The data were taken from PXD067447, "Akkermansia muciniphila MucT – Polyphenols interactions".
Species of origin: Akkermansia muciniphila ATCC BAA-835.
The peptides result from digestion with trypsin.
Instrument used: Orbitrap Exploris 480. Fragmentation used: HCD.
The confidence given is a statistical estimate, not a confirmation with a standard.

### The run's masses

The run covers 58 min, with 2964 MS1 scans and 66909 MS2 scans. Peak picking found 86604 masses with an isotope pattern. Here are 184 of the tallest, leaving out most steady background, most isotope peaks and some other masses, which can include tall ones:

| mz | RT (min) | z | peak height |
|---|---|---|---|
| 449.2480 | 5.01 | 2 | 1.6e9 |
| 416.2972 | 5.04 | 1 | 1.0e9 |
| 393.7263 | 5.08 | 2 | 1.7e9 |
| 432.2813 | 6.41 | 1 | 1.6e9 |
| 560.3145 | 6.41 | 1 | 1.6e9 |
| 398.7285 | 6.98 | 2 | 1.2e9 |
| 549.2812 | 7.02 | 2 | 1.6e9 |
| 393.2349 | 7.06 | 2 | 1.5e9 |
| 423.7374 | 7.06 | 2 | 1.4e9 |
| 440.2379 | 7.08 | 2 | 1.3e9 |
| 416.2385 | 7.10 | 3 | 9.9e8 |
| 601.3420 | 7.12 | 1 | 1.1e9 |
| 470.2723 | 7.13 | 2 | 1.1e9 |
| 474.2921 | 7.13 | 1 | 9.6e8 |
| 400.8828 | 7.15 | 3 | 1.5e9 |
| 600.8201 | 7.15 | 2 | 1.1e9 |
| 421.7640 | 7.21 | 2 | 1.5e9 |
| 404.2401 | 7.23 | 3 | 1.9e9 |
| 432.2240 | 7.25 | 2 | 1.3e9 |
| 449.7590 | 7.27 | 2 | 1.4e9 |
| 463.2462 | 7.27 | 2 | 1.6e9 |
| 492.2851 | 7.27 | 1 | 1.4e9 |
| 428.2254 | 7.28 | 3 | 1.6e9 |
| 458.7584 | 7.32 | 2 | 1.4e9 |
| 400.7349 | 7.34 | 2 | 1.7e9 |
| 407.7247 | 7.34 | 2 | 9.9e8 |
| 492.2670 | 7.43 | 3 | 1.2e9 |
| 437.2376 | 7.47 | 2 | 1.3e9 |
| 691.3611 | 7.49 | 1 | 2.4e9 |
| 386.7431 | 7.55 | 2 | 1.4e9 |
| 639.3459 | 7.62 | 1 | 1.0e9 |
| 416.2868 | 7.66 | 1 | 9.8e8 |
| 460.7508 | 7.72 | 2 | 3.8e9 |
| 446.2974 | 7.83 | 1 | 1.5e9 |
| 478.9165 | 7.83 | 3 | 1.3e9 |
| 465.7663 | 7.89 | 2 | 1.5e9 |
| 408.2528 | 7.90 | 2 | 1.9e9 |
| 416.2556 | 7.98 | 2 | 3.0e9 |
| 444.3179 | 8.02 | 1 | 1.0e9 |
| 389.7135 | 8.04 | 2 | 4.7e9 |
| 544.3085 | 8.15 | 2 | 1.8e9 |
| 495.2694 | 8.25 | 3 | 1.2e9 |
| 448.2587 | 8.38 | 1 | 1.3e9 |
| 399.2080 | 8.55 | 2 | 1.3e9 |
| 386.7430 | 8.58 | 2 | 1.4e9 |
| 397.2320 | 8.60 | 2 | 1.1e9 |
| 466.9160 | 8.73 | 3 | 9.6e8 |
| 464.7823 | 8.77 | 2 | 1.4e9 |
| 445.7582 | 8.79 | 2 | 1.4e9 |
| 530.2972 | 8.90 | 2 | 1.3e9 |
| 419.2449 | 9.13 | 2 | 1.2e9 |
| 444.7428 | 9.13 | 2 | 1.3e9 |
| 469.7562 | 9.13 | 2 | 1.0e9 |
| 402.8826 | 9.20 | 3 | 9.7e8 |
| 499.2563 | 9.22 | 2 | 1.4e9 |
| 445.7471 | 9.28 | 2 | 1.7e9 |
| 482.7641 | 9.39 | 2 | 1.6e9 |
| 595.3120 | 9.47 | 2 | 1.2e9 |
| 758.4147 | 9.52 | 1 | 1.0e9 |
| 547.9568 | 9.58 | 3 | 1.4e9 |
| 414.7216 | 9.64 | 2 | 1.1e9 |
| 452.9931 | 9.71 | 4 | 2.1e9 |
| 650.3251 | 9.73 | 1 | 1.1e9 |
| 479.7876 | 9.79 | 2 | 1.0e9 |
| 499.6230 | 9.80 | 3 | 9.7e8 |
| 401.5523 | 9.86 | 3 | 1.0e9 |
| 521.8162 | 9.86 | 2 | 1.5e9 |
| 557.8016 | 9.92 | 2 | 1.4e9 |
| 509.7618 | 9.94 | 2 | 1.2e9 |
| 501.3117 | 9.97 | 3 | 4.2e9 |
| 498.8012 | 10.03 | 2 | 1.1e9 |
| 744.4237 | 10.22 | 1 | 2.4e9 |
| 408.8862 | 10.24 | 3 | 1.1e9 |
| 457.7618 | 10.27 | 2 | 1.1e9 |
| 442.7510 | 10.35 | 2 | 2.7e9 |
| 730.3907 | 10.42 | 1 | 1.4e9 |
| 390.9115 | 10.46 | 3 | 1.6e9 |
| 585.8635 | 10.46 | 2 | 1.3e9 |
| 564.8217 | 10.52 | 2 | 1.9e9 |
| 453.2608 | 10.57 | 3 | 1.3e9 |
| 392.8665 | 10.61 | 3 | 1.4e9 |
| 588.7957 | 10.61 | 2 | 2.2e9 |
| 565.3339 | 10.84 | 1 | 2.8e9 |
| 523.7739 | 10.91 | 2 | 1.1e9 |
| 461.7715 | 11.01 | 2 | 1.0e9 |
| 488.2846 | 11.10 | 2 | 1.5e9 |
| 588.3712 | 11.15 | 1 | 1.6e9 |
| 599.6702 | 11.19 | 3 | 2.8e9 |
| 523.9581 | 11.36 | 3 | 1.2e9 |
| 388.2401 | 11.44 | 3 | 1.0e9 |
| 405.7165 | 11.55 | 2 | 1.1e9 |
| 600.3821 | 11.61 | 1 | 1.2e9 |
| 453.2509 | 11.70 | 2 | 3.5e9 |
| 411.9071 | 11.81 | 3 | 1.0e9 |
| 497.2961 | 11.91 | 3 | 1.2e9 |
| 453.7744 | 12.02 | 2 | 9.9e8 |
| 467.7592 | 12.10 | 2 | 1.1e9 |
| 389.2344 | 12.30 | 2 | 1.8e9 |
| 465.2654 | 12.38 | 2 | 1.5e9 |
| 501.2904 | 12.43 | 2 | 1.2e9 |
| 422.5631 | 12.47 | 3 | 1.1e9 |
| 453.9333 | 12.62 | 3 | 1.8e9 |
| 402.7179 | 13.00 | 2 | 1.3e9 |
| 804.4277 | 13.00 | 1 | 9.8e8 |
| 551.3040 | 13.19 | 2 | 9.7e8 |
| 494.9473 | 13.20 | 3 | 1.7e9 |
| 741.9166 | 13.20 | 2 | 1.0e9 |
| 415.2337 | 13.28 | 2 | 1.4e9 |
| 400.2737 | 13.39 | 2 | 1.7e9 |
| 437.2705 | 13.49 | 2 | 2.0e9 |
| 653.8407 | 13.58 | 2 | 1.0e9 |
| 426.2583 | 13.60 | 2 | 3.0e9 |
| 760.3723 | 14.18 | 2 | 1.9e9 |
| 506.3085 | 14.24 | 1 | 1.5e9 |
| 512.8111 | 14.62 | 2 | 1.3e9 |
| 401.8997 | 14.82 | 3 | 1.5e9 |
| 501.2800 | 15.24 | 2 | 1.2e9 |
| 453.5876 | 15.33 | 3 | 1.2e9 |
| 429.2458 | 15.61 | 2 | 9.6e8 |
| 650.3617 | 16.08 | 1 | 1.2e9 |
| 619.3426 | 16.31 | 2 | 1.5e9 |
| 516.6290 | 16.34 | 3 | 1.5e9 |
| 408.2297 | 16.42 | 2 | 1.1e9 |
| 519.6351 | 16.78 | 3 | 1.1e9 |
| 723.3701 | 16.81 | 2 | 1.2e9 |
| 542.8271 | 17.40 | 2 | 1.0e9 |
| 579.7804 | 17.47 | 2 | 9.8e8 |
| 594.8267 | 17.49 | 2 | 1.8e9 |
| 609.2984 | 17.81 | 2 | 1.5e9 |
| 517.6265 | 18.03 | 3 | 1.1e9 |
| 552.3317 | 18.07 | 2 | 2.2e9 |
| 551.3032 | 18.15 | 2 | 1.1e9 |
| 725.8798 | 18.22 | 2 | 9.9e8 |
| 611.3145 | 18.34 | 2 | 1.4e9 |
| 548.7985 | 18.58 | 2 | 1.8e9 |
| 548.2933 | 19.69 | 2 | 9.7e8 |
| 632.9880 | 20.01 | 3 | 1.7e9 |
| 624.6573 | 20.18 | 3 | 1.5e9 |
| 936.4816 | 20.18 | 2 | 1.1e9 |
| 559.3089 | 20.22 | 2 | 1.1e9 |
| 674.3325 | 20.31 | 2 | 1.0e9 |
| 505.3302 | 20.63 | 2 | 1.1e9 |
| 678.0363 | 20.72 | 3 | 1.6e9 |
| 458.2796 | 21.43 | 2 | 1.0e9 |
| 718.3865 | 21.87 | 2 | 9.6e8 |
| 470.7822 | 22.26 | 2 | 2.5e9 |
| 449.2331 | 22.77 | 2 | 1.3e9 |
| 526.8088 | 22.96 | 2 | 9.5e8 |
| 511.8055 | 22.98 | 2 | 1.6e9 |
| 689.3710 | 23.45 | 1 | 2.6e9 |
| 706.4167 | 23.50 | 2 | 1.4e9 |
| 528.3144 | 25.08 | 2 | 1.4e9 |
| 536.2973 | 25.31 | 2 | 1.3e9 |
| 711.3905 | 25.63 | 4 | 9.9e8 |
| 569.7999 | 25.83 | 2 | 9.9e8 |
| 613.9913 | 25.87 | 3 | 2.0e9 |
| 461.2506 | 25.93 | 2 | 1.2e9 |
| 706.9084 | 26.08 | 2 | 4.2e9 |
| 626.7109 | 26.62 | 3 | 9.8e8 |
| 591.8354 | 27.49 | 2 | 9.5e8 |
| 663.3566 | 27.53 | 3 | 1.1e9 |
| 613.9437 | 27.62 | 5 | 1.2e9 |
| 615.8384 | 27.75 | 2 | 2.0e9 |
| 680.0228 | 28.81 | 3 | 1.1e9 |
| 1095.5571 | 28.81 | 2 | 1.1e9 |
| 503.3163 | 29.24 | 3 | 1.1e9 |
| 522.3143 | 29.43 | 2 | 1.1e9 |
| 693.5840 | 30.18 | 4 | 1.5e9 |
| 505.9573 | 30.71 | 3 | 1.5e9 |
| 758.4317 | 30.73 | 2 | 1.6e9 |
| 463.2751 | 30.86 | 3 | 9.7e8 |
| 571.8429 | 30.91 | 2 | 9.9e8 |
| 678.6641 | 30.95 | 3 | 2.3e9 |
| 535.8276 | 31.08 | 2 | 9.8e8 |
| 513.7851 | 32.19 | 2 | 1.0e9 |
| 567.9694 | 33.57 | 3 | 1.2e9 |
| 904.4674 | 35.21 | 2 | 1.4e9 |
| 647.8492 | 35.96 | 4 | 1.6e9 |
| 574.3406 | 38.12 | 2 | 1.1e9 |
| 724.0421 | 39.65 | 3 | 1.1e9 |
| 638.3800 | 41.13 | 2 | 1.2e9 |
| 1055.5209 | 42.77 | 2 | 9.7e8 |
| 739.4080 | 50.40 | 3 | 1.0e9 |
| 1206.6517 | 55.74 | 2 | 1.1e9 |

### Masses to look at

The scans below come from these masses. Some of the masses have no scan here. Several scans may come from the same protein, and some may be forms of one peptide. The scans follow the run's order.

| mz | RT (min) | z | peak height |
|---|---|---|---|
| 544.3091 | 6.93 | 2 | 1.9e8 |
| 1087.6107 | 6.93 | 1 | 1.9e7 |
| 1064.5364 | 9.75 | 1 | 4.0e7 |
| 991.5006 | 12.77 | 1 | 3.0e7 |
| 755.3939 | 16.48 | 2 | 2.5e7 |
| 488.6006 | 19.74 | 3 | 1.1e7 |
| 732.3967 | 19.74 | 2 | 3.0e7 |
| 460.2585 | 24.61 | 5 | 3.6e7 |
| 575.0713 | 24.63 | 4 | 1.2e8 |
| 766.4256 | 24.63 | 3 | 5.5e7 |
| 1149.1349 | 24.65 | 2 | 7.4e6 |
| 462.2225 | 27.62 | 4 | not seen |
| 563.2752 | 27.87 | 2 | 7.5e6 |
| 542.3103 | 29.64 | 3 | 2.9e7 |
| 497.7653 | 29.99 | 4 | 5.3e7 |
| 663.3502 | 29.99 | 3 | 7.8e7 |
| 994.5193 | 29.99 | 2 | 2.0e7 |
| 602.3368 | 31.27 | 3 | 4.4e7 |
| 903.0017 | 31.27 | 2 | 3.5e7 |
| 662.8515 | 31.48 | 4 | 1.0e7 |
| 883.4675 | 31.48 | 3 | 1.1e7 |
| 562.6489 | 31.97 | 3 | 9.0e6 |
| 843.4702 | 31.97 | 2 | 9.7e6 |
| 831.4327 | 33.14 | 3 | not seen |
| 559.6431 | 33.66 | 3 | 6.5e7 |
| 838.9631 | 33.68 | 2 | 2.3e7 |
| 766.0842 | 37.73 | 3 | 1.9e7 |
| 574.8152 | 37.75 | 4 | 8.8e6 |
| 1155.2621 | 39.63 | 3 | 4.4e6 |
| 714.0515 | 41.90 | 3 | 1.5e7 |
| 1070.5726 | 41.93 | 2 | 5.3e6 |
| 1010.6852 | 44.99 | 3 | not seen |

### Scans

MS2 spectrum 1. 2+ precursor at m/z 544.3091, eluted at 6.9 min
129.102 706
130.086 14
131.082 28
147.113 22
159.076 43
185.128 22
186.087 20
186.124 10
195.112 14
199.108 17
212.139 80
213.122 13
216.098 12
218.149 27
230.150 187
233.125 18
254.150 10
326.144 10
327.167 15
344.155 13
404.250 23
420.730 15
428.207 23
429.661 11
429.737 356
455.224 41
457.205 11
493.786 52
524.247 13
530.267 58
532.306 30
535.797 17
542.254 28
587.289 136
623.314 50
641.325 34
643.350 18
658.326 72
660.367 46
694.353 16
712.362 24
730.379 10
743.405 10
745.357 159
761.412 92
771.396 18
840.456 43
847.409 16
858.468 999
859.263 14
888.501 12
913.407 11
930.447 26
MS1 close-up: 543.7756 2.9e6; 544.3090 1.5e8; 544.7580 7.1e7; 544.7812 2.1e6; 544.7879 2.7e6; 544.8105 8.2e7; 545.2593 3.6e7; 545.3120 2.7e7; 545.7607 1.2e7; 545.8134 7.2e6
Fragment matches:
y1 +K 147.113
y2 +A 218.149
y4 +SV 404.250
y5 +Q 532.306
y6 +Q 660.367
y7 +T 761.412
y8 +P 858.468
y8²⁺ 429.737
y9²⁺ +K 493.786
b2 +TK 230.150
b7 771.396
y1-H2O 129.102
y1-NH3 130.086
y7-H2O 743.405
y8-H2O 840.456
y8-H2O²⁺ 420.730
b2-H2O 212.139
b2-NH3 213.122
parent-NH3²⁺ 535.797
int(PT) 199.108
int(QS) 216.098
int(QQS-H2O) 326.144
int(PTQ) 327.167
int(QQS) 344.155
int(PTQQ) 455.224
int(PTQQS) 542.254
int(PTQQSV) 641.325
Match: TKPTQQSVAK
Assignment confidence: near certain, 99%
Protein: CTP synthase (pyrG, B2ULX0)

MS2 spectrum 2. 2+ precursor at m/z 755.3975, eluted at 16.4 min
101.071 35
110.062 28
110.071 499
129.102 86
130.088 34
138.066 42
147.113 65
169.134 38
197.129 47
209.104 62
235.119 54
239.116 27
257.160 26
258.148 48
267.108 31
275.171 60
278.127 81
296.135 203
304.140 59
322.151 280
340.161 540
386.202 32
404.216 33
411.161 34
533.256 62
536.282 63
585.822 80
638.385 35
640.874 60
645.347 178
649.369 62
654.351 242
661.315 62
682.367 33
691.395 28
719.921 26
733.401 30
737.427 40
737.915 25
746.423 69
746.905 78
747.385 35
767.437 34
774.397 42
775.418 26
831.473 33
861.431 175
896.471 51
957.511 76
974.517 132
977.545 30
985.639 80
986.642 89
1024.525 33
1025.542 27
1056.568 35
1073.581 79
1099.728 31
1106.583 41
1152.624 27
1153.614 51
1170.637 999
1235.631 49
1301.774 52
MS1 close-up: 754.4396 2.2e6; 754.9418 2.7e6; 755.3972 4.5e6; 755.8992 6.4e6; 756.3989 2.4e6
Fragment matches:
y1 +K 147.113
y2 +Q 275.171
y3 +E 404.216
y4 +E 533.256
y5 +Q 661.315
y6 +L 774.397
y7 +S 861.431
y8 +I 974.517
y9 +V 1073.581
y10 +P 1170.637
y10²⁺ 585.822
y11²⁺ +H 654.351
b3 +TTH 340.161
b5 +PV 536.282
b6 +I 649.369
b9 +SLQ 977.545
b10 +E 1106.583
b11 +E 1235.631
y1-H2O 129.102
y1-NH3 130.088
y2-H2O 257.160
y2-NH3 258.148
y3-H2O 386.202
y10-H2O 1152.624
y10-NH3 1153.614
y11-H2O²⁺ 645.347
b3-H2O 322.151
b8-H2O 831.473
int(PV-CO) 169.134
int(PV) 197.129
int(HP) 235.119
int(PVISLQ) 638.385
immonium Q 101.071
immonium H 110.071
Match: TTHPVISLQEEQK
Assignment confidence: near certain, 99%
Protein: CTP synthase (pyrG, B2ULX0)

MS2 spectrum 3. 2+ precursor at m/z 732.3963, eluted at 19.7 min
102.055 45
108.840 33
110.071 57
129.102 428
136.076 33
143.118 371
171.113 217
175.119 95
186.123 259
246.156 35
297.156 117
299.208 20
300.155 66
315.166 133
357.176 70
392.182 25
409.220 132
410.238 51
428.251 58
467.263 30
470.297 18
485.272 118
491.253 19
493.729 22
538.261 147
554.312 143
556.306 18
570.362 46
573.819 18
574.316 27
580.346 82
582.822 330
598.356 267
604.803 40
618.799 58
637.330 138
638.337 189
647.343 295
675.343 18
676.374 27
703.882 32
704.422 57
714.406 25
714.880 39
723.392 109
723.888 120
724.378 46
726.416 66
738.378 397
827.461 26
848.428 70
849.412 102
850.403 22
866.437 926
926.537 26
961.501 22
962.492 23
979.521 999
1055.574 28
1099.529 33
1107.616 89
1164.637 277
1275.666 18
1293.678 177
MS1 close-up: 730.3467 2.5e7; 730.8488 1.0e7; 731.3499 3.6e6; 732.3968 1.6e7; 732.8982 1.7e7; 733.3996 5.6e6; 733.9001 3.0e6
Fragment matches:
y1 +R 175.119
y2 +A 246.156
y3 +Y 409.220
y4 +E 538.261
y5 +V 637.330
y6 +T 738.378
y7 +Q 866.437
y8 +I 979.521
y9 +K 1107.616
y9²⁺ 554.312
y10 +G 1164.637
y10²⁺ 582.822
y11 +E 1293.678
y11²⁺ 647.343
y12²⁺ +I 703.882
b2 +GI 171.113
b3 +E 300.155
b4 +G 357.176
b5 +K 485.272
b6 +I 598.356
b7 +Q 726.416
b8 +T 827.461
b9 +V 926.537
b10 +E 1055.574
y7-H2O 848.428
y7-NH3 849.412
y8-H2O 961.501
y8-NH3 962.492
y10-H2O²⁺ 573.819
y11-H2O 1275.666
y11-H2O²⁺ 638.337
b5-H2O 467.263
b6-H2O 580.346
a2 143.118
a6 570.362
parent-H2O²⁺ 723.392
parent-NH3²⁺ 723.888
int(GK) 186.123
int(EGK-H2O) 297.156
int(GKI) 299.208
int(EGK) 315.166
int(VEY) 392.182
int(IEGK) 428.251
immonium E 102.055
immonium Y 136.076
Match: GIEGKIQTVEYAR
Assignment confidence: near certain, 99%
Protein: CTP synthase (pyrG, B2ULX0)

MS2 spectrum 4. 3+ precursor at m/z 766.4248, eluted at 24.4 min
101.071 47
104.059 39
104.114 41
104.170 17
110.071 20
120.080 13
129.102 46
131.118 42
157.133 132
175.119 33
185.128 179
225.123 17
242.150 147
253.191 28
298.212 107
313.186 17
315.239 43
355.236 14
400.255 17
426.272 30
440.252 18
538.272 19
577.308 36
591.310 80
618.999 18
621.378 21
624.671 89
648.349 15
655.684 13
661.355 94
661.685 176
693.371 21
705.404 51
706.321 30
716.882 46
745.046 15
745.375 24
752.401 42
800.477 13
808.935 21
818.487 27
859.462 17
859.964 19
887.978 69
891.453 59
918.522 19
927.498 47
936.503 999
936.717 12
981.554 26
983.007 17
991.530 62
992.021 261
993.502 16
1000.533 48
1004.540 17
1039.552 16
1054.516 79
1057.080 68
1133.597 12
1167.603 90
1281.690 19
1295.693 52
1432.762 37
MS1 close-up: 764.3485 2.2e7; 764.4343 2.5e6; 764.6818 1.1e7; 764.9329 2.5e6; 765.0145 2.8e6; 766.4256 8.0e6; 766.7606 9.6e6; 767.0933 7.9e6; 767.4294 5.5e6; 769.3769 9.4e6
Fragment matches:
y1 +R 175.119
y5 591.310
y8 +GKD 891.453
y9 +Y 1054.516
y10 +L 1167.603
y11 +K 1295.693
y11²⁺ 648.349
y12 +H 1432.762
y12²⁺ 716.882
y13²⁺ +A 752.401
y14²⁺ +L 808.935
y15²⁺ +T 859.462
y16²⁺ +G 887.978
y17²⁺ +P 936.503
y18²⁺ +Q 1000.533
y19²⁺ +I 1057.080
b2 +AL 185.128
b3 +I 298.212
b4 +Q 426.272
y17-H2O²⁺ 927.498
y18-H2O²⁺ 991.530
y18-NH3²⁺ 992.021
a2 157.133
int(IQ) 242.150
int(LIQ) 355.236
int(PGTLA) 440.252
int(PGTLAH) 577.308
immonium Q 101.071
immonium H 110.071
y15²⁺ 13C 859.964
Match: ALIQPGTLAHKLYGKDSVTER
Assignment confidence: near certain, 99%
Protein: CTP synthase (pyrG, B2ULX0)

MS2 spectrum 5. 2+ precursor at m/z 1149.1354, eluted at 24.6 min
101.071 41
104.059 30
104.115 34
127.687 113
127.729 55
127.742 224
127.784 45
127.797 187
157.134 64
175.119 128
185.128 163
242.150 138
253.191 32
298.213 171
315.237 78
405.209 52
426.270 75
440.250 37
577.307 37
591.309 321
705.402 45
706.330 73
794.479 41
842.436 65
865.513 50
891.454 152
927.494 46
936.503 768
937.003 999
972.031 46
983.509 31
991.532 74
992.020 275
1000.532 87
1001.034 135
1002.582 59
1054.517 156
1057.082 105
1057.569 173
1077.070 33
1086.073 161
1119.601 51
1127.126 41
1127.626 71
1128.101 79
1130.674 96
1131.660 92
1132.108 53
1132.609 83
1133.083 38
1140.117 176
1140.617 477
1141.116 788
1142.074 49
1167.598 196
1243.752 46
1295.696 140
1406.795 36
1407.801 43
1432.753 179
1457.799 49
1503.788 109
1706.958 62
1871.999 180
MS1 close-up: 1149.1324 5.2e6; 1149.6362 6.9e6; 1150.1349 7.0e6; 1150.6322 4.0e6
Same neutral mass as scan 4, at another charge and at about the same time. Shared peaks include scan 4's y8, y9, y10, y11, y12, y17²⁺, y18²⁺ and y19²⁺.
Fragment matches:
y1 +R 175.119
y3 +TE 405.209
y5 +SV 591.309
y6 +D 706.330
y8 +GK 891.454
y9 +Y 1054.517
y10 +L 1167.598
y11 +K 1295.696
y12 +H 1432.753
y13 +A 1503.788
y17 1871.999
y17²⁺ 936.503
y18²⁺ +Q 1000.532
y19²⁺ +I 1057.082
b2 +AL 185.128
b3 +I 298.213
b4 +Q 426.270
b8 794.479
b9 +A 865.513
b10 +H 1002.582
b11 +K 1130.674
b12 +L 1243.752
b16 1706.958
y17-H2O²⁺ 927.494
y18-H2O²⁺ 991.532
y18-NH3²⁺ 992.020
a2 157.134
parent-NH3²⁺ 1140.617
int(IQ) 242.150
int(PGTLA) 440.250
int(PGTLAH) 577.307
immonium Q 101.071
y17²⁺ 13C 937.003
y18²⁺ 13C 1001.034
parent-NH3²⁺ 13C 1141.116
Match: ALIQPGTLAHKLYGKDSVTER
Assignment confidence: near certain, 99%
Protein: CTP synthase (pyrG, B2ULX0)

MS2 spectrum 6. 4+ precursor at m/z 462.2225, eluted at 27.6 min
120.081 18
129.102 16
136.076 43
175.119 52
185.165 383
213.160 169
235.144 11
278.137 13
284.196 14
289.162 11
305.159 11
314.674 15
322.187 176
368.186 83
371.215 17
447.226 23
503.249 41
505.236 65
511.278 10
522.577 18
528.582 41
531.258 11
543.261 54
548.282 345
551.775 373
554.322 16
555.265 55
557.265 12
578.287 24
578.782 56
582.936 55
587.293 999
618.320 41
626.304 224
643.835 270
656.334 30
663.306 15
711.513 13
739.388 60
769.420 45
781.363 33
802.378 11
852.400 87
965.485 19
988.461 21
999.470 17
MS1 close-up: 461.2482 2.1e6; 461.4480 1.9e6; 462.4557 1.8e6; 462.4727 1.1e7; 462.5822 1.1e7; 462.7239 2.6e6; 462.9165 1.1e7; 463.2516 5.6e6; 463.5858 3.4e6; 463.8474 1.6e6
Fragment matches:
y1 +R 175.119
y5 663.306
b6 852.400
b7 +F 999.470
immonium F 120.081
immonium Y 136.076
Match: YWFLQNFPSEEMVR
Assignment confidence: long shot, 30%
Protein: Glycosyltransferase RgtA/B/C/D-like domain-containing protein (AMLFYP55_00708, A0A6N2U642), if the peptide is right

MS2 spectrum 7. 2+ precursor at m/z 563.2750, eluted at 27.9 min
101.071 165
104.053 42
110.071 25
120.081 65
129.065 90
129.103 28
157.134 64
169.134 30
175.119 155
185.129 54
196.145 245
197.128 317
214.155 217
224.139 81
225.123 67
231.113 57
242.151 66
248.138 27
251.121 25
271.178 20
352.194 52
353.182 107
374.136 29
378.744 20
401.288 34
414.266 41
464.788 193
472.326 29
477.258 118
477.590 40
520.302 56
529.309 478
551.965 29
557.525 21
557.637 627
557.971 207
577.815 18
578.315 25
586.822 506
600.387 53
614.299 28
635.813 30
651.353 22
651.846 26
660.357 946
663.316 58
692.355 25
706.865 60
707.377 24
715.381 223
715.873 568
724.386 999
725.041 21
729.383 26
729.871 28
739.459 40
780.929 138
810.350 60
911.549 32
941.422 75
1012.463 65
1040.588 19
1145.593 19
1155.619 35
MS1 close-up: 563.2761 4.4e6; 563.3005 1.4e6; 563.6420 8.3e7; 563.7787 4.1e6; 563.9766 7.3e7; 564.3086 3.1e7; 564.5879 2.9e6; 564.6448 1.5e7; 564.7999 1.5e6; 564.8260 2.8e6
Fragment matches:
y6 663.316
y8 +MF 941.422
y9 +A 1012.463
b2 +IA 185.129
y1-H2O 129.103
a2 157.134
immonium M 104.053
immonium F 120.081
Match: IAMFCNVEAK
Assignment confidence: very likely, 90%
Protein: CTP synthase (pyrG, B2ULX0)

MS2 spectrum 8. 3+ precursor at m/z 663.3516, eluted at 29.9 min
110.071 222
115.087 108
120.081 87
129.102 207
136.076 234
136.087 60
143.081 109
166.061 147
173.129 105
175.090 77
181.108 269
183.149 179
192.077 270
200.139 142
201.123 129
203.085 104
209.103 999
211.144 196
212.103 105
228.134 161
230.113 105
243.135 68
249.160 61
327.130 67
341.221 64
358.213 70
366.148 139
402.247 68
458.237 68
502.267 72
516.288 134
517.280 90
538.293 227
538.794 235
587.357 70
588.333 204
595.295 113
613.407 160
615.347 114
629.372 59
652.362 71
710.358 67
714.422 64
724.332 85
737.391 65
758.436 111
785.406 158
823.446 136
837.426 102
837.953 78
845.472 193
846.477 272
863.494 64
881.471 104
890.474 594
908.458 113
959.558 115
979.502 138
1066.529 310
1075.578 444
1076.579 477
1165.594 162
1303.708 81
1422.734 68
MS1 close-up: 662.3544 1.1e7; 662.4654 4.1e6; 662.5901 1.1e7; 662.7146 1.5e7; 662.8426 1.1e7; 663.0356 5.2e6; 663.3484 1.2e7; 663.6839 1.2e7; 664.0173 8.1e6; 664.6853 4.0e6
Fragment matches:
y4 458.237
y5 +H 595.295
y6 +E 724.332
y7 +L 837.426
y8 +A 908.458
y9 +A 979.502
y10 +S 1066.529
y11 +V 1165.594
y14 +SGL 1422.734
y15²⁺ +F 785.406
y17²⁺ +PL 890.474
b2 +AH 209.103
b7 710.358
b8 +L 823.446
y17-H2O²⁺ 881.471
a2 181.108
int(SAA-H2O) 212.103
int(SAA) 230.113
int(PLF) 358.213
int(PLFSG) 502.267
int(PLFSGL) 615.347
immonium H 110.071
immonium F 120.081
Match: AHPLFSGLVSAALEHKSHS
Assignment confidence: near certain, 99%
Protein: CTP synthase (pyrG, B2ULX0)
Likely co-fragmented peptide: MAYLSGLPAVSSK (2+, m/z 662.35): b2 203.085, b3 366.148, y6 588.333, y8 758.436, y9 845.472

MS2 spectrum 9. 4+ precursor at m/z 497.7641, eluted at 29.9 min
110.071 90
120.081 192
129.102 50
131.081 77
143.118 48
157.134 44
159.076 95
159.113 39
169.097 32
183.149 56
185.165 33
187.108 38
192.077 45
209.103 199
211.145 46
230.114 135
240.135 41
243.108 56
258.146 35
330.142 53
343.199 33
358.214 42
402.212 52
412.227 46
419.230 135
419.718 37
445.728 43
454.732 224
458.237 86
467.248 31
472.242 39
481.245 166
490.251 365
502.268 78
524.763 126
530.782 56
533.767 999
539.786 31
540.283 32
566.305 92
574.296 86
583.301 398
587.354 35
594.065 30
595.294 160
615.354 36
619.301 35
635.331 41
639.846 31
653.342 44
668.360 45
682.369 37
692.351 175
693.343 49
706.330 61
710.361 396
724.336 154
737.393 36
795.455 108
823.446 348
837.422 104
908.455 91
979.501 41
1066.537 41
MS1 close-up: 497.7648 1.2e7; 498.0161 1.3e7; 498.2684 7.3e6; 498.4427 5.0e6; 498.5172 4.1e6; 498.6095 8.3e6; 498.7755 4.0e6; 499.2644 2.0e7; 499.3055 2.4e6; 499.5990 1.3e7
The same neutral mass as scan 8, in a different charge state and at about the same time. Shared peaks include that scan's b8, y4, y5, y6, y7, y8, y9 and y10.
Fragment matches:
y2 +HS 243.108
y3 +S 330.142
y4 +K 458.237
y5 +H 595.294
y6 +E 724.336
y7 +L 837.422
y8 +A 908.455
y8²⁺ 454.732
y9 +A 979.501
y9²⁺ 490.251
y10 +S 1066.537
y10²⁺ 533.767
y11²⁺ +V 583.301
y12²⁺ +L 639.846
y13²⁺ +G 668.360
b2 +AH 209.103
b5 +PLF 566.305
b6 +S 653.342
b7 +G 710.361
b8 +L 823.446
b8²⁺ 412.227
y6-H2O 706.330
y8-H2O²⁺ 445.728
y9-H2O²⁺ 481.245
y10-H2O²⁺ 524.763
y11-H2O²⁺ 574.296
b6-H2O 635.331
b7-H2O 692.351
a7 682.369
a8 795.455
int(SA-CO) 131.081
int(SA) 159.076
int(VS-CO) 159.113
int(VS-H2O) 169.097
int(PL-CO) 183.149
int(VS) 187.108
int(PL) 211.145
int(SAA) 230.114
int(SGL-H2O) 240.135
int(SGL) 258.146
int(SAAL) 343.199
int(PLF) 358.214
int(PLFSG) 502.268
int(PLFSGL) 615.354
immonium H 110.071
immonium F 120.081
Match: AHPLFSGLVSAALEHKSHS
Assignment confidence: near certain, 99%
Protein: CTP synthase (pyrG, B2ULX0)

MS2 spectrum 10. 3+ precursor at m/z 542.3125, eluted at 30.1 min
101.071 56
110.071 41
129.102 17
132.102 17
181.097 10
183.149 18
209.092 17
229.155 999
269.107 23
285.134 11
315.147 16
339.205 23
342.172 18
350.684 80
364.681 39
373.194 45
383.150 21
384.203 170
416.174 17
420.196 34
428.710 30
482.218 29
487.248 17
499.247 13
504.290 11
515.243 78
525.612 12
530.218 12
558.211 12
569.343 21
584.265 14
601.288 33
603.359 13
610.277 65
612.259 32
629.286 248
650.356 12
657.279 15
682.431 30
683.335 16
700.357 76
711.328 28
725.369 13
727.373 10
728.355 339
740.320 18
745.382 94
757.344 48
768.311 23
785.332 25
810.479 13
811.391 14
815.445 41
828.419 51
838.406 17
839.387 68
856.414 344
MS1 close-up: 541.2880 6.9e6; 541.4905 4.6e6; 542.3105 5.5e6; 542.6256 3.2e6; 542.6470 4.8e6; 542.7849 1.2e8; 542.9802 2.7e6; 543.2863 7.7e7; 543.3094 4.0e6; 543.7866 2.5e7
Fragment matches:
y4 504.290
y5 +V 603.359
y7 +PD 815.445
b5 569.343
b6 +I 682.431
b7 +Q 810.479
immonium Q 101.071
Match: LREIGIQPDVIICR
Assignment confidence: very likely, 90%
Protein: CTP synthase (pyrG, B2ULX0)
Likely co-fragmented peptide: VFHMNVQPL (2+, m/z 542.78): y1 132.102, y2 229.155, b3 384.203, b4 515.243, b5 629.286, b6 728.355, b7 856.414

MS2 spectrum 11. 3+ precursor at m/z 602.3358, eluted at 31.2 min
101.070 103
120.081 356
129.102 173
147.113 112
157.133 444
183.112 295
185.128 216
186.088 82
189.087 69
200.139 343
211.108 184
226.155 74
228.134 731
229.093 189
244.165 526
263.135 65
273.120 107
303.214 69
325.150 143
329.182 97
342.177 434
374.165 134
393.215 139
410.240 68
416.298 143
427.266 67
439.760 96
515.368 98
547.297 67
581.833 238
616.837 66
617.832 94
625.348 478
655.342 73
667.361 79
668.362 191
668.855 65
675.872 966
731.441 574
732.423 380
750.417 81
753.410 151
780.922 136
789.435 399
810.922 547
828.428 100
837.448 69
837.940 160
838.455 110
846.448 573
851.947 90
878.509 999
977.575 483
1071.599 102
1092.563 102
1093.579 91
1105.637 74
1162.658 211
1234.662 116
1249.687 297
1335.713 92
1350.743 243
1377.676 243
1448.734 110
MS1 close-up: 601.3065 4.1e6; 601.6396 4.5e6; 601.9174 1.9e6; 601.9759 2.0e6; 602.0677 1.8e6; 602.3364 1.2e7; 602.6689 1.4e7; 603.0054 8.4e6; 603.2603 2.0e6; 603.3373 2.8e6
Fragment matches:
y1 +K 147.113
y2 +R 303.214
y3 +L 416.298
y4 +V 515.368
y6 +ES 731.441
y7 +F 878.509
y7²⁺ 439.760
y8 +V 977.575
y9 +Q 1105.637
y10 +G 1162.658
y10²⁺ 581.833
y11 +S 1249.687
y11²⁺ 625.348
y12 +T 1350.743
y12²⁺ 675.872
y14²⁺ +NL 789.435
b2 +LN 228.134
b3 +N 342.177
b8 828.428
y1-H2O 129.102
y11-NH3²⁺ 616.837
y12-NH3²⁺ 667.361
y14-NH3²⁺ 780.922
y15-H2O²⁺ 837.448
y15-NH3²⁺ 837.940
b2-NH3 211.108
b3-NH3 325.150
a2 200.139
int(GQ) 186.088
int(TS) 189.087
int(NN) 229.093
int(SGQ) 273.120
int(NLT) 329.182
int(TSGQ) 374.165
immonium Q 101.070
immonium F 120.081
Match: LNNLTSGQVFESVLRK
Assignment confidence: near certain, 99%
Protein: CTP synthase (pyrG, B2ULX0)

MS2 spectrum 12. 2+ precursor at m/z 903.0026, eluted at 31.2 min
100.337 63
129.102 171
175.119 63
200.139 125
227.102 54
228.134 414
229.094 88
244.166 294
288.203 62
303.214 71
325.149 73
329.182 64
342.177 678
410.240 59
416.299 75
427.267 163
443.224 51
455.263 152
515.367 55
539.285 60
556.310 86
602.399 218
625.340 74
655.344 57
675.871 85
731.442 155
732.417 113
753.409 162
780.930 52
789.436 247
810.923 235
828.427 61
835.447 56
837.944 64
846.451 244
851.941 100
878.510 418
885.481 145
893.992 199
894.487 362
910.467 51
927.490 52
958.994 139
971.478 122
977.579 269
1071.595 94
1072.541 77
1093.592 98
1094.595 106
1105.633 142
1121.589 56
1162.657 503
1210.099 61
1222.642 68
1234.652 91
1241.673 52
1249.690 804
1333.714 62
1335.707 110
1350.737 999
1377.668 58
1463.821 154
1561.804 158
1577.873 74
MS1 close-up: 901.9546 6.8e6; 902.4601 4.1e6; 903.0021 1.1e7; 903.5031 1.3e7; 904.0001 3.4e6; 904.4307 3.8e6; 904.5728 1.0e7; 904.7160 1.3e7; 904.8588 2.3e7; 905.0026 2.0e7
The same neutral mass as scan 11, at another charge and at about the same time. Shared peaks include that scan's y7, y8, y9, y10, y11, y12, y12²⁺ and y14²⁺.
Fragment matches:
y2 +RK 303.214
y3 +L 416.299
y4 +V 515.367
y5 +S 602.399
y6 +E 731.442
y7 +F 878.510
y8 +V 977.579
y9 +Q 1105.633
y10 +G 1162.657
y11 +S 1249.690
y12 +T 1350.737
y12²⁺ 675.871
y13 +L 1463.821
y13²⁺ 732.417
y14 +N 1577.873
y14²⁺ 789.436
y15²⁺ +N 846.451
b2 +LN 228.134
b3 +N 342.177
b4 +L 455.263
b5 +T 556.310
b8 +SGQ 828.427
b9 +V 927.490
y1-H2O 129.102
y12-NH3 1333.714
y14-NH3²⁺ 780.930
y15-NH3²⁺ 837.944
b3-NH3 325.149
b5-NH3 539.285
b9-NH3 910.467
a2 200.139
a4 427.267
parent-H2O²⁺ 893.992
parent-NH3²⁺ 894.487
int(NN) 229.094
int(NLT) 329.182
int(NNLT) 443.224
Match: LNNLTSGQVFESVLRK
Assignment confidence: near certain, 99%
Protein: CTP synthase (pyrG, B2ULX0)

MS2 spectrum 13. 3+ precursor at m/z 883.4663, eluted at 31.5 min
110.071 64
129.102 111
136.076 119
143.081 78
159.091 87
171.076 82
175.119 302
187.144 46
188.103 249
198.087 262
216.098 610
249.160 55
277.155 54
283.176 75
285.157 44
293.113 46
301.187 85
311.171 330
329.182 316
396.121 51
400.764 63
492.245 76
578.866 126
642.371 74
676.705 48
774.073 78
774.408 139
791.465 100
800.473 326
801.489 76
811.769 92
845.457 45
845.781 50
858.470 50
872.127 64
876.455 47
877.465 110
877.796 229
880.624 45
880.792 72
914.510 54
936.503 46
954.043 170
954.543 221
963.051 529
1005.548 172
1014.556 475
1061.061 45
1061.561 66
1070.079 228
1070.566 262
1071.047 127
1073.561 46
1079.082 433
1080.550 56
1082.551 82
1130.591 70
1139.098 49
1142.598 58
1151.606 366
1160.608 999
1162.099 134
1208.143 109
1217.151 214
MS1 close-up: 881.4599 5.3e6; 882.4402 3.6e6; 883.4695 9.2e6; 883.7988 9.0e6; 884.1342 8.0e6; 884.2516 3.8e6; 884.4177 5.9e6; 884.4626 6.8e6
Fragment matches:
y1 +R 175.119
y6²⁺ 400.764
y9²⁺ +KID 578.866
y13²⁺ 800.473
y16²⁺ +PLD 963.051
y17²⁺ +C 1014.556
y18²⁺ +E 1079.082
y19²⁺ +Y 1160.608
y19³⁺ 774.073
y20²⁺ +I 1217.151
y20³⁺ 811.769
b2 +NT 216.098
b3 +I 329.182
b4 +Y 492.245
y13-H2O²⁺ 791.465
y16-H2O²⁺ 954.043
y16-NH3²⁺ 954.543
y17-H2O²⁺ 1005.548
y18-H2O²⁺ 1070.079
y18-NH3²⁺ 1070.566
y19-H2O²⁺ 1151.606
y20-H2O²⁺ 1208.143
b2-H2O 198.087
b3-H2O 311.171
a2 188.103
a3 301.187
parent-H2O³⁺ 877.465
parent-NH3³⁺ 877.796
int(IY-CO) 249.160
int(IY) 277.155
int(YE) 293.113
int(YEC) 396.121
immonium Y 136.076
y19³⁺ 13C 774.408
Match: NTIYECPLDLSQDKIDRIVTRR
Assignment confidence: very likely, 90%
Protein: CTP synthase (pyrG, B2ULX0)

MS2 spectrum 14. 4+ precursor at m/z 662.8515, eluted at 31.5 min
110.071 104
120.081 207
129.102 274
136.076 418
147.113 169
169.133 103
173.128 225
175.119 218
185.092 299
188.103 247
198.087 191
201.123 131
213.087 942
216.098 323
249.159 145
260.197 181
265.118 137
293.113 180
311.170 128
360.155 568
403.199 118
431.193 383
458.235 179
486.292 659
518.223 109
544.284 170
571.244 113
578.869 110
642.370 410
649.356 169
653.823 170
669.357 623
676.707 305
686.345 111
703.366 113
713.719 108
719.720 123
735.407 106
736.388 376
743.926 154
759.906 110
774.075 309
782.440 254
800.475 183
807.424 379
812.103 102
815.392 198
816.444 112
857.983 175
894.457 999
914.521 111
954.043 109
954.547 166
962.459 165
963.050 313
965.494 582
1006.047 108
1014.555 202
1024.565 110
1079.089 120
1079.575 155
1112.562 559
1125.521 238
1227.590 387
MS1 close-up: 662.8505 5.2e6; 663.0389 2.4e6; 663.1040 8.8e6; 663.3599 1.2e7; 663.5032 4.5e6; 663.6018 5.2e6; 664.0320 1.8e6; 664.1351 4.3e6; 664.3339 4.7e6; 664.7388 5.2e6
Same neutral mass as scan 13, at another charge and at about the same time. Recurring here: that scan's b2, y1, y9²⁺, y13²⁺, y16²⁺, y17²⁺ and y19³⁺.
Fragment matches:
y1 +R 175.119
y9²⁺ 578.869
y12²⁺ +SQD 743.926
y13²⁺ +L 800.475
y14²⁺ +D 857.983
y15²⁺ +L 914.521
y16²⁺ +P 963.050
y16³⁺ 642.370
y17²⁺ +C 1014.555
y17³⁺ 676.707
y18³⁺ +E 719.720
y19³⁺ +Y 774.075
b2 +NT 216.098
y12-NH3²⁺ 735.407
y16-H2O²⁺ 954.043
y17-NH3²⁺ 1006.047
b2-H2O 198.087
b3-H2O 311.170
a2 188.103
immonium Y 136.076
y16-H2O²⁺ 13C 954.547
Match: NTIYECPLDLSQDKIDRIVTRR
Assignment confidence: near certain, 99%
Protein: CTP synthase (pyrG, B2ULX0)

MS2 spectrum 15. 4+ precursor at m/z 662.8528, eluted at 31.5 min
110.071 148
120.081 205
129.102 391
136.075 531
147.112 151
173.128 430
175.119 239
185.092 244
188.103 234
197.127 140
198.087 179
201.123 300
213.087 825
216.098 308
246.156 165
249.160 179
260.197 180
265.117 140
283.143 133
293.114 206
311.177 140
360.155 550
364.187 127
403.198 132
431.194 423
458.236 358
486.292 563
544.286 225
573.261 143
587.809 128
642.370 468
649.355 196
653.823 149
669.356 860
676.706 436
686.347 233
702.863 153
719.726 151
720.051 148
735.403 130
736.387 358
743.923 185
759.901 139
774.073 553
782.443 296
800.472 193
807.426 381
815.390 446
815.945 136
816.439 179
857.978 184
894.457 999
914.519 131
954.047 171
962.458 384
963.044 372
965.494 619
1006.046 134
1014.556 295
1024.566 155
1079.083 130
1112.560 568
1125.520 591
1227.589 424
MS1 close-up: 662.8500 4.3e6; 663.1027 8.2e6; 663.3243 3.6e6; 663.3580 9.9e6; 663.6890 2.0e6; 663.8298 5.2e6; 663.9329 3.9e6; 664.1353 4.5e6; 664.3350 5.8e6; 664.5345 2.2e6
The same neutral mass as scan 13, in a different charge state and at about the same time. Recurring here: scan 13's b2, y1, y13²⁺, y16²⁺, y17²⁺, y18²⁺ and y19³⁺.
Fragment matches:
y1 +R 175.119
y12²⁺ 743.923
y13²⁺ +L 800.472
y14²⁺ +D 857.978
y15²⁺ +L 914.519
y16²⁺ +P 963.044
y16³⁺ 642.370
y17²⁺ +C 1014.556
y17³⁺ 676.706
y18²⁺ +E 1079.083
y18³⁺ 719.726
y19³⁺ +Y 774.073
b2 +NT 216.098
y12-NH3²⁺ 735.403
y16-H2O²⁺ 954.047
y17-NH3²⁺ 1006.046
b2-H2O 198.087
b3-H2O 311.177
a2 188.103
immonium Y 136.075
Match: NTIYECPLDLSQDKIDRIVTRR
Assignment confidence: very likely, 90%
Protein: CTP synthase (pyrG, B2ULX0)

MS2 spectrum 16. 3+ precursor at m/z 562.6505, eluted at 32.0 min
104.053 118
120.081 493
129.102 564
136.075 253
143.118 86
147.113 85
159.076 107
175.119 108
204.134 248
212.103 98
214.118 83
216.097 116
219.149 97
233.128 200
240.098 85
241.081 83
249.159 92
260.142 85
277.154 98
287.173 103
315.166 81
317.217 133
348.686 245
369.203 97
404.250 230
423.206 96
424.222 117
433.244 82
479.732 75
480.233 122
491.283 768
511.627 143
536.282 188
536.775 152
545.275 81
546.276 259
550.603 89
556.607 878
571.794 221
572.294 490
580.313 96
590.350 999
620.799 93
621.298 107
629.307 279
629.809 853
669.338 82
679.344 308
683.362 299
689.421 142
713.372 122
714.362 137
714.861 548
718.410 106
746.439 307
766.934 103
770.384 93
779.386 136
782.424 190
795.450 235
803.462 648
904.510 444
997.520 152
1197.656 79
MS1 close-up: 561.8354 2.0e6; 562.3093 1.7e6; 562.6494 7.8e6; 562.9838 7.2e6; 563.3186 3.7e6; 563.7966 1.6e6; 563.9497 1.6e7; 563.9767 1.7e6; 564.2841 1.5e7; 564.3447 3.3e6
Fragment matches:
y1 +K 147.113
y2 +G 204.134
y3 +L 317.217
y4 +S 404.250
y5 +S 491.283
y6 +V 590.350
y7 +V 689.421
y8 +G 746.439
y9 +G 803.462
y10 +T 904.510
b2 +MK 260.142
b3 +Y 423.206
b3²⁺ 212.103
b4 +I 536.282
b5 +F 683.362
b6 +V 782.424
b9 +TGG 997.520
y1-H2O 129.102
int(TG) 159.076
int(GGV) 214.118
int(TGG) 216.097
int(YI-CO) 249.159
int(YI) 277.154
int(VTGG) 315.166
int(YIF) 424.222
immonium M 104.053
immonium F 120.081
immonium Y 136.075
Match: MKYIFVTGGVVSSLGK
Assignment confidence: near certain, 99%
Protein: CTP synthase (pyrG, B2ULX0)

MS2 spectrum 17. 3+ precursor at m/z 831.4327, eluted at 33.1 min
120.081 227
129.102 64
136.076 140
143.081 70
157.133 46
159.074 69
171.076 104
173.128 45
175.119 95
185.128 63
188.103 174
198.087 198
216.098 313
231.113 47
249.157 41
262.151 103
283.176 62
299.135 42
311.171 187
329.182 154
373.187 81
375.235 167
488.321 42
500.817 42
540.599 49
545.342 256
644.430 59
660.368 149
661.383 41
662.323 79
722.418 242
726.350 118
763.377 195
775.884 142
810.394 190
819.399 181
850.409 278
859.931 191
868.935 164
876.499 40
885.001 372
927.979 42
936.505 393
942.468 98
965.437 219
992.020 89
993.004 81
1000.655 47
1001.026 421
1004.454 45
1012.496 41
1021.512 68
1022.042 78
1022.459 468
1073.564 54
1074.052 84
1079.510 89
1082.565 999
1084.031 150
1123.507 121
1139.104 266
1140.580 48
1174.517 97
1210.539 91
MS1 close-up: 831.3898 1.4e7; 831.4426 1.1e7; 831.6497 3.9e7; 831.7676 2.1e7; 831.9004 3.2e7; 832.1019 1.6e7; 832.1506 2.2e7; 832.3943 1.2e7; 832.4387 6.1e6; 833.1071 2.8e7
Against scan 14, this peptide measures about 156.10 Da lighter. The peaks in common include that scan's b2 and y1. Moved by the same mass, divided by the ion's charge: scan 14's y9²⁺ to 500.817 (y8²⁺ here), y13²⁺ to 722.418 (y12²⁺ here), y16²⁺ to 885.001 (y15²⁺ here), y17²⁺ to 936.505 (y16²⁺ here).
Fragment matches:
y1 +R 175.119
y3 +VT 375.235
y4 +I 488.321
y8²⁺ 500.817
y12²⁺ 722.418
y15²⁺ +PLD 885.001
y16²⁺ +C 936.505
y17²⁺ +E 1001.026
y18²⁺ +Y 1082.565
y19²⁺ +I 1139.104
b2 +NT 216.098
b3 +I 329.182
y17-H2O²⁺ 992.020
y18-NH3²⁺ 1074.052
b2-H2O 198.087
b3-H2O 311.171
a2 188.103
immonium Y 136.076
Match: NTIYECPLDLSQDKIDRIVTR
Assignment confidence: near certain, 99%
Protein: CTP synthase (pyrG, B2ULX0)
Likely co-fragmented peptide: IAEAEHEKGNPFQVSVFTGASTGDSCDGILSR (4+, m/z 831.40): b2 185.128, y2 262.151, y5 545.342, y6 660.368, y7 763.377, y8 850.409, y9 965.437, y10 1022.459, b10 1079.510, y11 1123.507, y12 1210.539

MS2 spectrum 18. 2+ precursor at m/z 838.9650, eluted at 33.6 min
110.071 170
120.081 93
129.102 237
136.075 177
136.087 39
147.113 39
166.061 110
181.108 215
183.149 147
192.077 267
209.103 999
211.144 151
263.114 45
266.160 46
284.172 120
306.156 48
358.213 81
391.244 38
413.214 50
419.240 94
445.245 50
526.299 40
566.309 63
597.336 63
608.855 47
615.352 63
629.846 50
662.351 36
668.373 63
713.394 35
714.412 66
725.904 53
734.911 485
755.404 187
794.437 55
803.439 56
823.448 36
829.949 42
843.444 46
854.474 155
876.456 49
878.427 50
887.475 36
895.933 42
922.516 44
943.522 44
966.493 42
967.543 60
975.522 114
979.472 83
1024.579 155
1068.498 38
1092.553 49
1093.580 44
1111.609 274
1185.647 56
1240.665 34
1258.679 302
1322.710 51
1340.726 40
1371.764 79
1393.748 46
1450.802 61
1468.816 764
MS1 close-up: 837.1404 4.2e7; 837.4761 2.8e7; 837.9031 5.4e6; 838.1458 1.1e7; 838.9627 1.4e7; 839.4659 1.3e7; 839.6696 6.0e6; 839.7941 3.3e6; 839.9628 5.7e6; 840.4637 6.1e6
Against scan 9, this peptide measures about 311.11 Da lighter. The peaks in common include that scan's b2, b5 and b8. Shifted by that mass: scan 9's y6 to 413.214 (y3 here), y7 to 526.299 (y4 here), y8 to 597.336 (y5 here), y9 to 668.373 (y6 here).
Fragment matches:
y1 +K 147.113
y2 +H 284.172
y3 +E 413.214
y4 +L 526.299
y5 +A 597.336
y6 +A 668.373
y7 +S 755.404
y8 +V 854.474
y10 +GL 1024.579
y11 +S 1111.609
y12 +F 1258.679
y12²⁺ 629.846
y13 +L 1371.764
y14 +P 1468.816
y14²⁺ 734.911
y15²⁺ +H 803.439
b2 +AH 209.103
b3 +P 306.156
b4 +L 419.240
b5 +F 566.309
b8 +SGL 823.448
b9 +V 922.516
b14 1393.748
y1-H2O 129.102
y2-H2O 266.160
y12-H2O 1240.665
y14-H2O 1450.802
y14-H2O²⁺ 725.904
y15-H2O²⁺ 794.437
a2 181.108
a4 391.244
parent-H2O²⁺ 829.949
int(PL-CO) 183.149
int(PL) 211.144
int(PLF) 358.213
int(PLFS) 445.245
int(PLFSGL) 615.352
immonium H 110.071
immonium F 120.081
Match: AHPLFSGLVSAALEHK
Assignment confidence: near certain, 99%
Protein: CTP synthase (pyrG, B2ULX0)

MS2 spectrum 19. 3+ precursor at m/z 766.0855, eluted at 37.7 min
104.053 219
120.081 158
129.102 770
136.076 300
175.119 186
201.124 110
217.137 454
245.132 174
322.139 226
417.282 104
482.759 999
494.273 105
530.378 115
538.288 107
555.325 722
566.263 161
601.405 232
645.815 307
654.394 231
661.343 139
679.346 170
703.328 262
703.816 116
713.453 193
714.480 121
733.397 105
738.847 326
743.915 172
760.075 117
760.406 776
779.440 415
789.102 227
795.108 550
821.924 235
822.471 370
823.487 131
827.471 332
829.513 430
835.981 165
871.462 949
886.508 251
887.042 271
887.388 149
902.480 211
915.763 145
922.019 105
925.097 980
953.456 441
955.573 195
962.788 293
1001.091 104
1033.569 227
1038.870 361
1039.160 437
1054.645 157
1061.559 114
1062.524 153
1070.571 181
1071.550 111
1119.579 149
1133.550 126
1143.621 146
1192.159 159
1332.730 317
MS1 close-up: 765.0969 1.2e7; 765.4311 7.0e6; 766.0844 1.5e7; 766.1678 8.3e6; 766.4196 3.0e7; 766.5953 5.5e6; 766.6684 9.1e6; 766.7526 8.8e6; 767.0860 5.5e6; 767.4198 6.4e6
Fragment matches:
y1 +R 175.119
y4 +YVG 494.273
y7²⁺ +WQR 482.759
y14²⁺ 821.924
y15²⁺ +V 871.462
y19²⁺ 1070.571
b5 555.325
b6 +V 654.394
b8 +PA 822.471
b10 +PN 1033.569
b13 +LAD 1332.730
b19²⁺ 1061.559
y8-NH3 1062.524
y9-NH3 1133.550
parent-H2O³⁺ 760.075
parent-NH3³⁺ 760.406
immonium Y 136.076
Match: RLGLDVPAPNLADWQRYVGR
Assignment confidence: very likely, 90%
Protein: CTP synthase (pyrG, B2ULX0)

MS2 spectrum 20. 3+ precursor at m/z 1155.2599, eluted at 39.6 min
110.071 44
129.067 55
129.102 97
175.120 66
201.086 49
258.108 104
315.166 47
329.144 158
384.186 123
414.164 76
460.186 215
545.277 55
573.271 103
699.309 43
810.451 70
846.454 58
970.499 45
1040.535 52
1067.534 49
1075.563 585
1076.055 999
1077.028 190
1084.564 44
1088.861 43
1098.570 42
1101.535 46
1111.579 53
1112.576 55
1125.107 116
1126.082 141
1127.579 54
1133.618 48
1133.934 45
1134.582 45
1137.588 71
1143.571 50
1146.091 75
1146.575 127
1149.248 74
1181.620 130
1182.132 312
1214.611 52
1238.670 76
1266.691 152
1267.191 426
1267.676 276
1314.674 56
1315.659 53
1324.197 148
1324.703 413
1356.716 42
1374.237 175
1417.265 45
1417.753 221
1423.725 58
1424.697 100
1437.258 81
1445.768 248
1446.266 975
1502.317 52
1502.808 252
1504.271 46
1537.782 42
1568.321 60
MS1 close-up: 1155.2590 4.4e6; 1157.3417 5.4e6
Fragment matches: no assignments
Match: no reliable match

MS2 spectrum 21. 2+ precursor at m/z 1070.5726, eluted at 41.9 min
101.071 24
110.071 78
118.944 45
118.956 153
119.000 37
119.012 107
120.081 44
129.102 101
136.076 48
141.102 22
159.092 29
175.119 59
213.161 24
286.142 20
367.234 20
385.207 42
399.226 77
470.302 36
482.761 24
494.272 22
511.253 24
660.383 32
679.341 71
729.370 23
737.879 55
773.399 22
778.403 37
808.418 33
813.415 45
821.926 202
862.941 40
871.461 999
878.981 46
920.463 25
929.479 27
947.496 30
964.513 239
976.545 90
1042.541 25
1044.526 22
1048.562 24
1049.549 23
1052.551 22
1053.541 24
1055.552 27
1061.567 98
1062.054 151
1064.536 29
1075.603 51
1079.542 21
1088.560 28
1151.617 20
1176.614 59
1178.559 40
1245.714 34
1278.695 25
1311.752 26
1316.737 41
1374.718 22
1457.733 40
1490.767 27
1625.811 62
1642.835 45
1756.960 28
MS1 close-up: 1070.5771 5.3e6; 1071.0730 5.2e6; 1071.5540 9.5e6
Compared with scan 19, the neutral mass is about 156.10 Da lighter. Recurring here: that scan's y1, y4, y14²⁺ and y15²⁺. Shifted by that mass: scan 19's b5 to 399.226 (b4 here), b13 to 1176.614 (b12 here).
Fragment matches:
y1 +R 175.119
y4 +YVG 494.272
y7 +WQR 964.513
y8 +D 1079.542
y12²⁺ 737.879
y13²⁺ +A 773.399
y14 +P 1642.835
y14²⁺ 821.926
y15²⁺ +V 871.461
b4 399.226
b12 1176.614
b14 +WQ 1490.767
y7-NH3 947.496
y12-NH3 1457.733
y12-NH3²⁺ 729.370
y14-NH3 1625.811
y14-NH3²⁺ 813.415
y15-NH3²⁺ 862.941
y16-NH3²⁺ 920.463
parent-H2O²⁺ 1061.567
parent-NH3²⁺ 1062.054
int(GLD) 286.142
int(GLDV) 385.207
int(PNLAD) 511.253
immonium Q 101.071
immonium Y 136.076
immonium W 159.092
Match: LGLDVPAPNLADWQRYVGR
Assignment confidence: near certain, 99%
Protein: CTP synthase (pyrG, B2ULX0)

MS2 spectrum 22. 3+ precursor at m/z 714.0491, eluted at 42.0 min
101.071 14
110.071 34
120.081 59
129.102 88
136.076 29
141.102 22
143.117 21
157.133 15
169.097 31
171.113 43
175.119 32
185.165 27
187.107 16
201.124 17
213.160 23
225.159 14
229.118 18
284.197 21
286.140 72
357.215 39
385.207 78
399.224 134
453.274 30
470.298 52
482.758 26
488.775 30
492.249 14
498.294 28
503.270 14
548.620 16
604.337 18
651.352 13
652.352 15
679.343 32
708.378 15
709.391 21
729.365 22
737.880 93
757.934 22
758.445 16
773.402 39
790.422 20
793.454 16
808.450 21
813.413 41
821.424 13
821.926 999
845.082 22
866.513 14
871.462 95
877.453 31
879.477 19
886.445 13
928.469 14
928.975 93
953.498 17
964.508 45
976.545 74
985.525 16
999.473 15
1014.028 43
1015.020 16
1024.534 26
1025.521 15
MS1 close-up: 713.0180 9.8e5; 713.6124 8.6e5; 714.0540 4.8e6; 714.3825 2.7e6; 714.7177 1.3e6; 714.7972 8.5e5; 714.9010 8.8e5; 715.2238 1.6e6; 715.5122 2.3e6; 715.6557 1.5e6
Same neutral mass as scan 21, in a different charge state and at about the same time. The peaks in common include that scan's b4, y1, y7, y12²⁺, y13²⁺, y14²⁺ and y15²⁺.
Fragment matches:
y1 +R 175.119
y7 964.508
y7²⁺ 482.758
y12²⁺ 737.880
y13²⁺ +A 773.402
y14²⁺ +P 821.926
y15²⁺ +V 871.462
y16²⁺ +D 928.975
y17²⁺ +L 985.525
y18²⁺ +G 1014.028
b2 +LG 171.113
b3 +L 284.197
b4 +D 399.224
b5 +V 498.294
y12-NH3²⁺ 729.365
y14-NH3²⁺ 813.413
a2 143.117
a5 470.298
parent-NH3³⁺ 708.378
int(PA-CO) 141.102
int(PA) 169.097
int(LD-CO) 201.124
int(LD) 229.118
int(GLD) 286.140
int(GLDV) 385.207
immonium Q 101.071
immonium Y 136.076
Match: LGLDVPAPNLADWQRYVGR
Assignment confidence: near certain, 99%
Protein: CTP synthase (pyrG, B2ULX0)

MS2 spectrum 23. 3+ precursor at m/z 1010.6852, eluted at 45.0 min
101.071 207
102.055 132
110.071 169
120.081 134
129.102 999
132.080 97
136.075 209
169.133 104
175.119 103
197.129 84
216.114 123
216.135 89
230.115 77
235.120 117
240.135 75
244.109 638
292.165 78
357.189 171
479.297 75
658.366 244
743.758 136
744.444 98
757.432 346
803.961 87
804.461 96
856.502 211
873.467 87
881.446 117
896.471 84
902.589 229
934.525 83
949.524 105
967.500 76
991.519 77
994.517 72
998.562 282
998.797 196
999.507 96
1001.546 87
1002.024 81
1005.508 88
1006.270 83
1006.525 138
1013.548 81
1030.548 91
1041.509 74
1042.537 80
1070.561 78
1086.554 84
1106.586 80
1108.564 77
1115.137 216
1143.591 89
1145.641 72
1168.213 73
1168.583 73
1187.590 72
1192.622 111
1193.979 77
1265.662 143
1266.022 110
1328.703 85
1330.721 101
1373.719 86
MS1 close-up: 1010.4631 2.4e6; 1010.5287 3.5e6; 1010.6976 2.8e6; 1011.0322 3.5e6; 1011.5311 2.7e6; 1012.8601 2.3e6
Fragment matches: no assignments
Match: no confident match

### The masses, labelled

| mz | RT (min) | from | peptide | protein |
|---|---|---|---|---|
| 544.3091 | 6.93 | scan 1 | TKPTQQSVAK | pyrG |
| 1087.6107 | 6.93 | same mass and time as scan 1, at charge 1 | TKPTQQSVAK | pyrG |
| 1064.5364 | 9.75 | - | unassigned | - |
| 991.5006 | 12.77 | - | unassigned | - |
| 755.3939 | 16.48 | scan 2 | TTHPVISLQEEQK | pyrG |
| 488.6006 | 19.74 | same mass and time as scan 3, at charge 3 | GIEGKIQTVEYAR | pyrG |
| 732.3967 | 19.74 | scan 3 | GIEGKIQTVEYAR | pyrG |
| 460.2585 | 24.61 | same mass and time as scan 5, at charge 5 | ALIQPGTLAHKLYGKDSVTER | pyrG |
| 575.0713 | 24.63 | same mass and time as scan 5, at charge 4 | ALIQPGTLAHKLYGKDSVTER | pyrG |
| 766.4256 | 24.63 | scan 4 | ALIQPGTLAHKLYGKDSVTER | pyrG |
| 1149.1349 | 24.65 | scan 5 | ALIQPGTLAHKLYGKDSVTER | pyrG |
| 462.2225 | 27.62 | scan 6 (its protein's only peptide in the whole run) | YWFLQNFPSEEMVR (only a guess) | Glycosyltransferase RgtA/B/C/D-like domain-containing protein (A0A6N2U642), if the peptide is right (rests on one peptide) |
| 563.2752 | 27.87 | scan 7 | IAMFCNVEAK | pyrG |
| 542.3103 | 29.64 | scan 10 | LREIGIQPDVIICR | pyrG |
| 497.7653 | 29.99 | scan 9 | AHPLFSGLVSAALEHKSHS | pyrG |
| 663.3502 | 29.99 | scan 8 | AHPLFSGLVSAALEHKSHS | pyrG |
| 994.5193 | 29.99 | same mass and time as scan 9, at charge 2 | AHPLFSGLVSAALEHKSHS | pyrG |
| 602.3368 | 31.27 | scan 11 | LNNLTSGQVFESVLRK | pyrG |
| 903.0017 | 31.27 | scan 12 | LNNLTSGQVFESVLRK | pyrG |
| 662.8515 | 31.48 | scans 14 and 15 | NTIYECPLDLSQDKIDRIVTRR | pyrG |
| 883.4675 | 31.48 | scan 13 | NTIYECPLDLSQDKIDRIVTRR | pyrG |
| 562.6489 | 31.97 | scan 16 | MKYIFVTGGVVSSLGK | pyrG |
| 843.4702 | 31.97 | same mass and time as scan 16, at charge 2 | MKYIFVTGGVVSSLGK | pyrG |
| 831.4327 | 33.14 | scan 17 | NTIYECPLDLSQDKIDRIVTR | pyrG |
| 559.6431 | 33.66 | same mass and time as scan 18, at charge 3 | AHPLFSGLVSAALEHK | pyrG |
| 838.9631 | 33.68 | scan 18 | AHPLFSGLVSAALEHK | pyrG |
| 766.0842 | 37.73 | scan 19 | RLGLDVPAPNLADWQRYVGR | pyrG |
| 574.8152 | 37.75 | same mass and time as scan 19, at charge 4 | RLGLDVPAPNLADWQRYVGR | pyrG |
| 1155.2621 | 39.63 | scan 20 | unassigned | - |
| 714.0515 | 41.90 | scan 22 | LGLDVPAPNLADWQRYVGR | pyrG |
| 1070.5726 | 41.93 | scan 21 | LGLDVPAPNLADWQRYVGR | pyrG |
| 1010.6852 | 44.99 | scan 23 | unassigned | - |

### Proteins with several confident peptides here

- Scans 1, 2, 3, 4, 5, 7, 8, 9, 10, 11, 12, 13, 14, 15, 16, 17, 18, 19, 21 and 22: 14 peptides of CTP synthase (pyrG, B2ULX0). These scans cover residues 1-16, 85-100, 188-211, 224-233, 243-283, 359-371, 410-422, 438-458 and 517-535 of its 535 residues.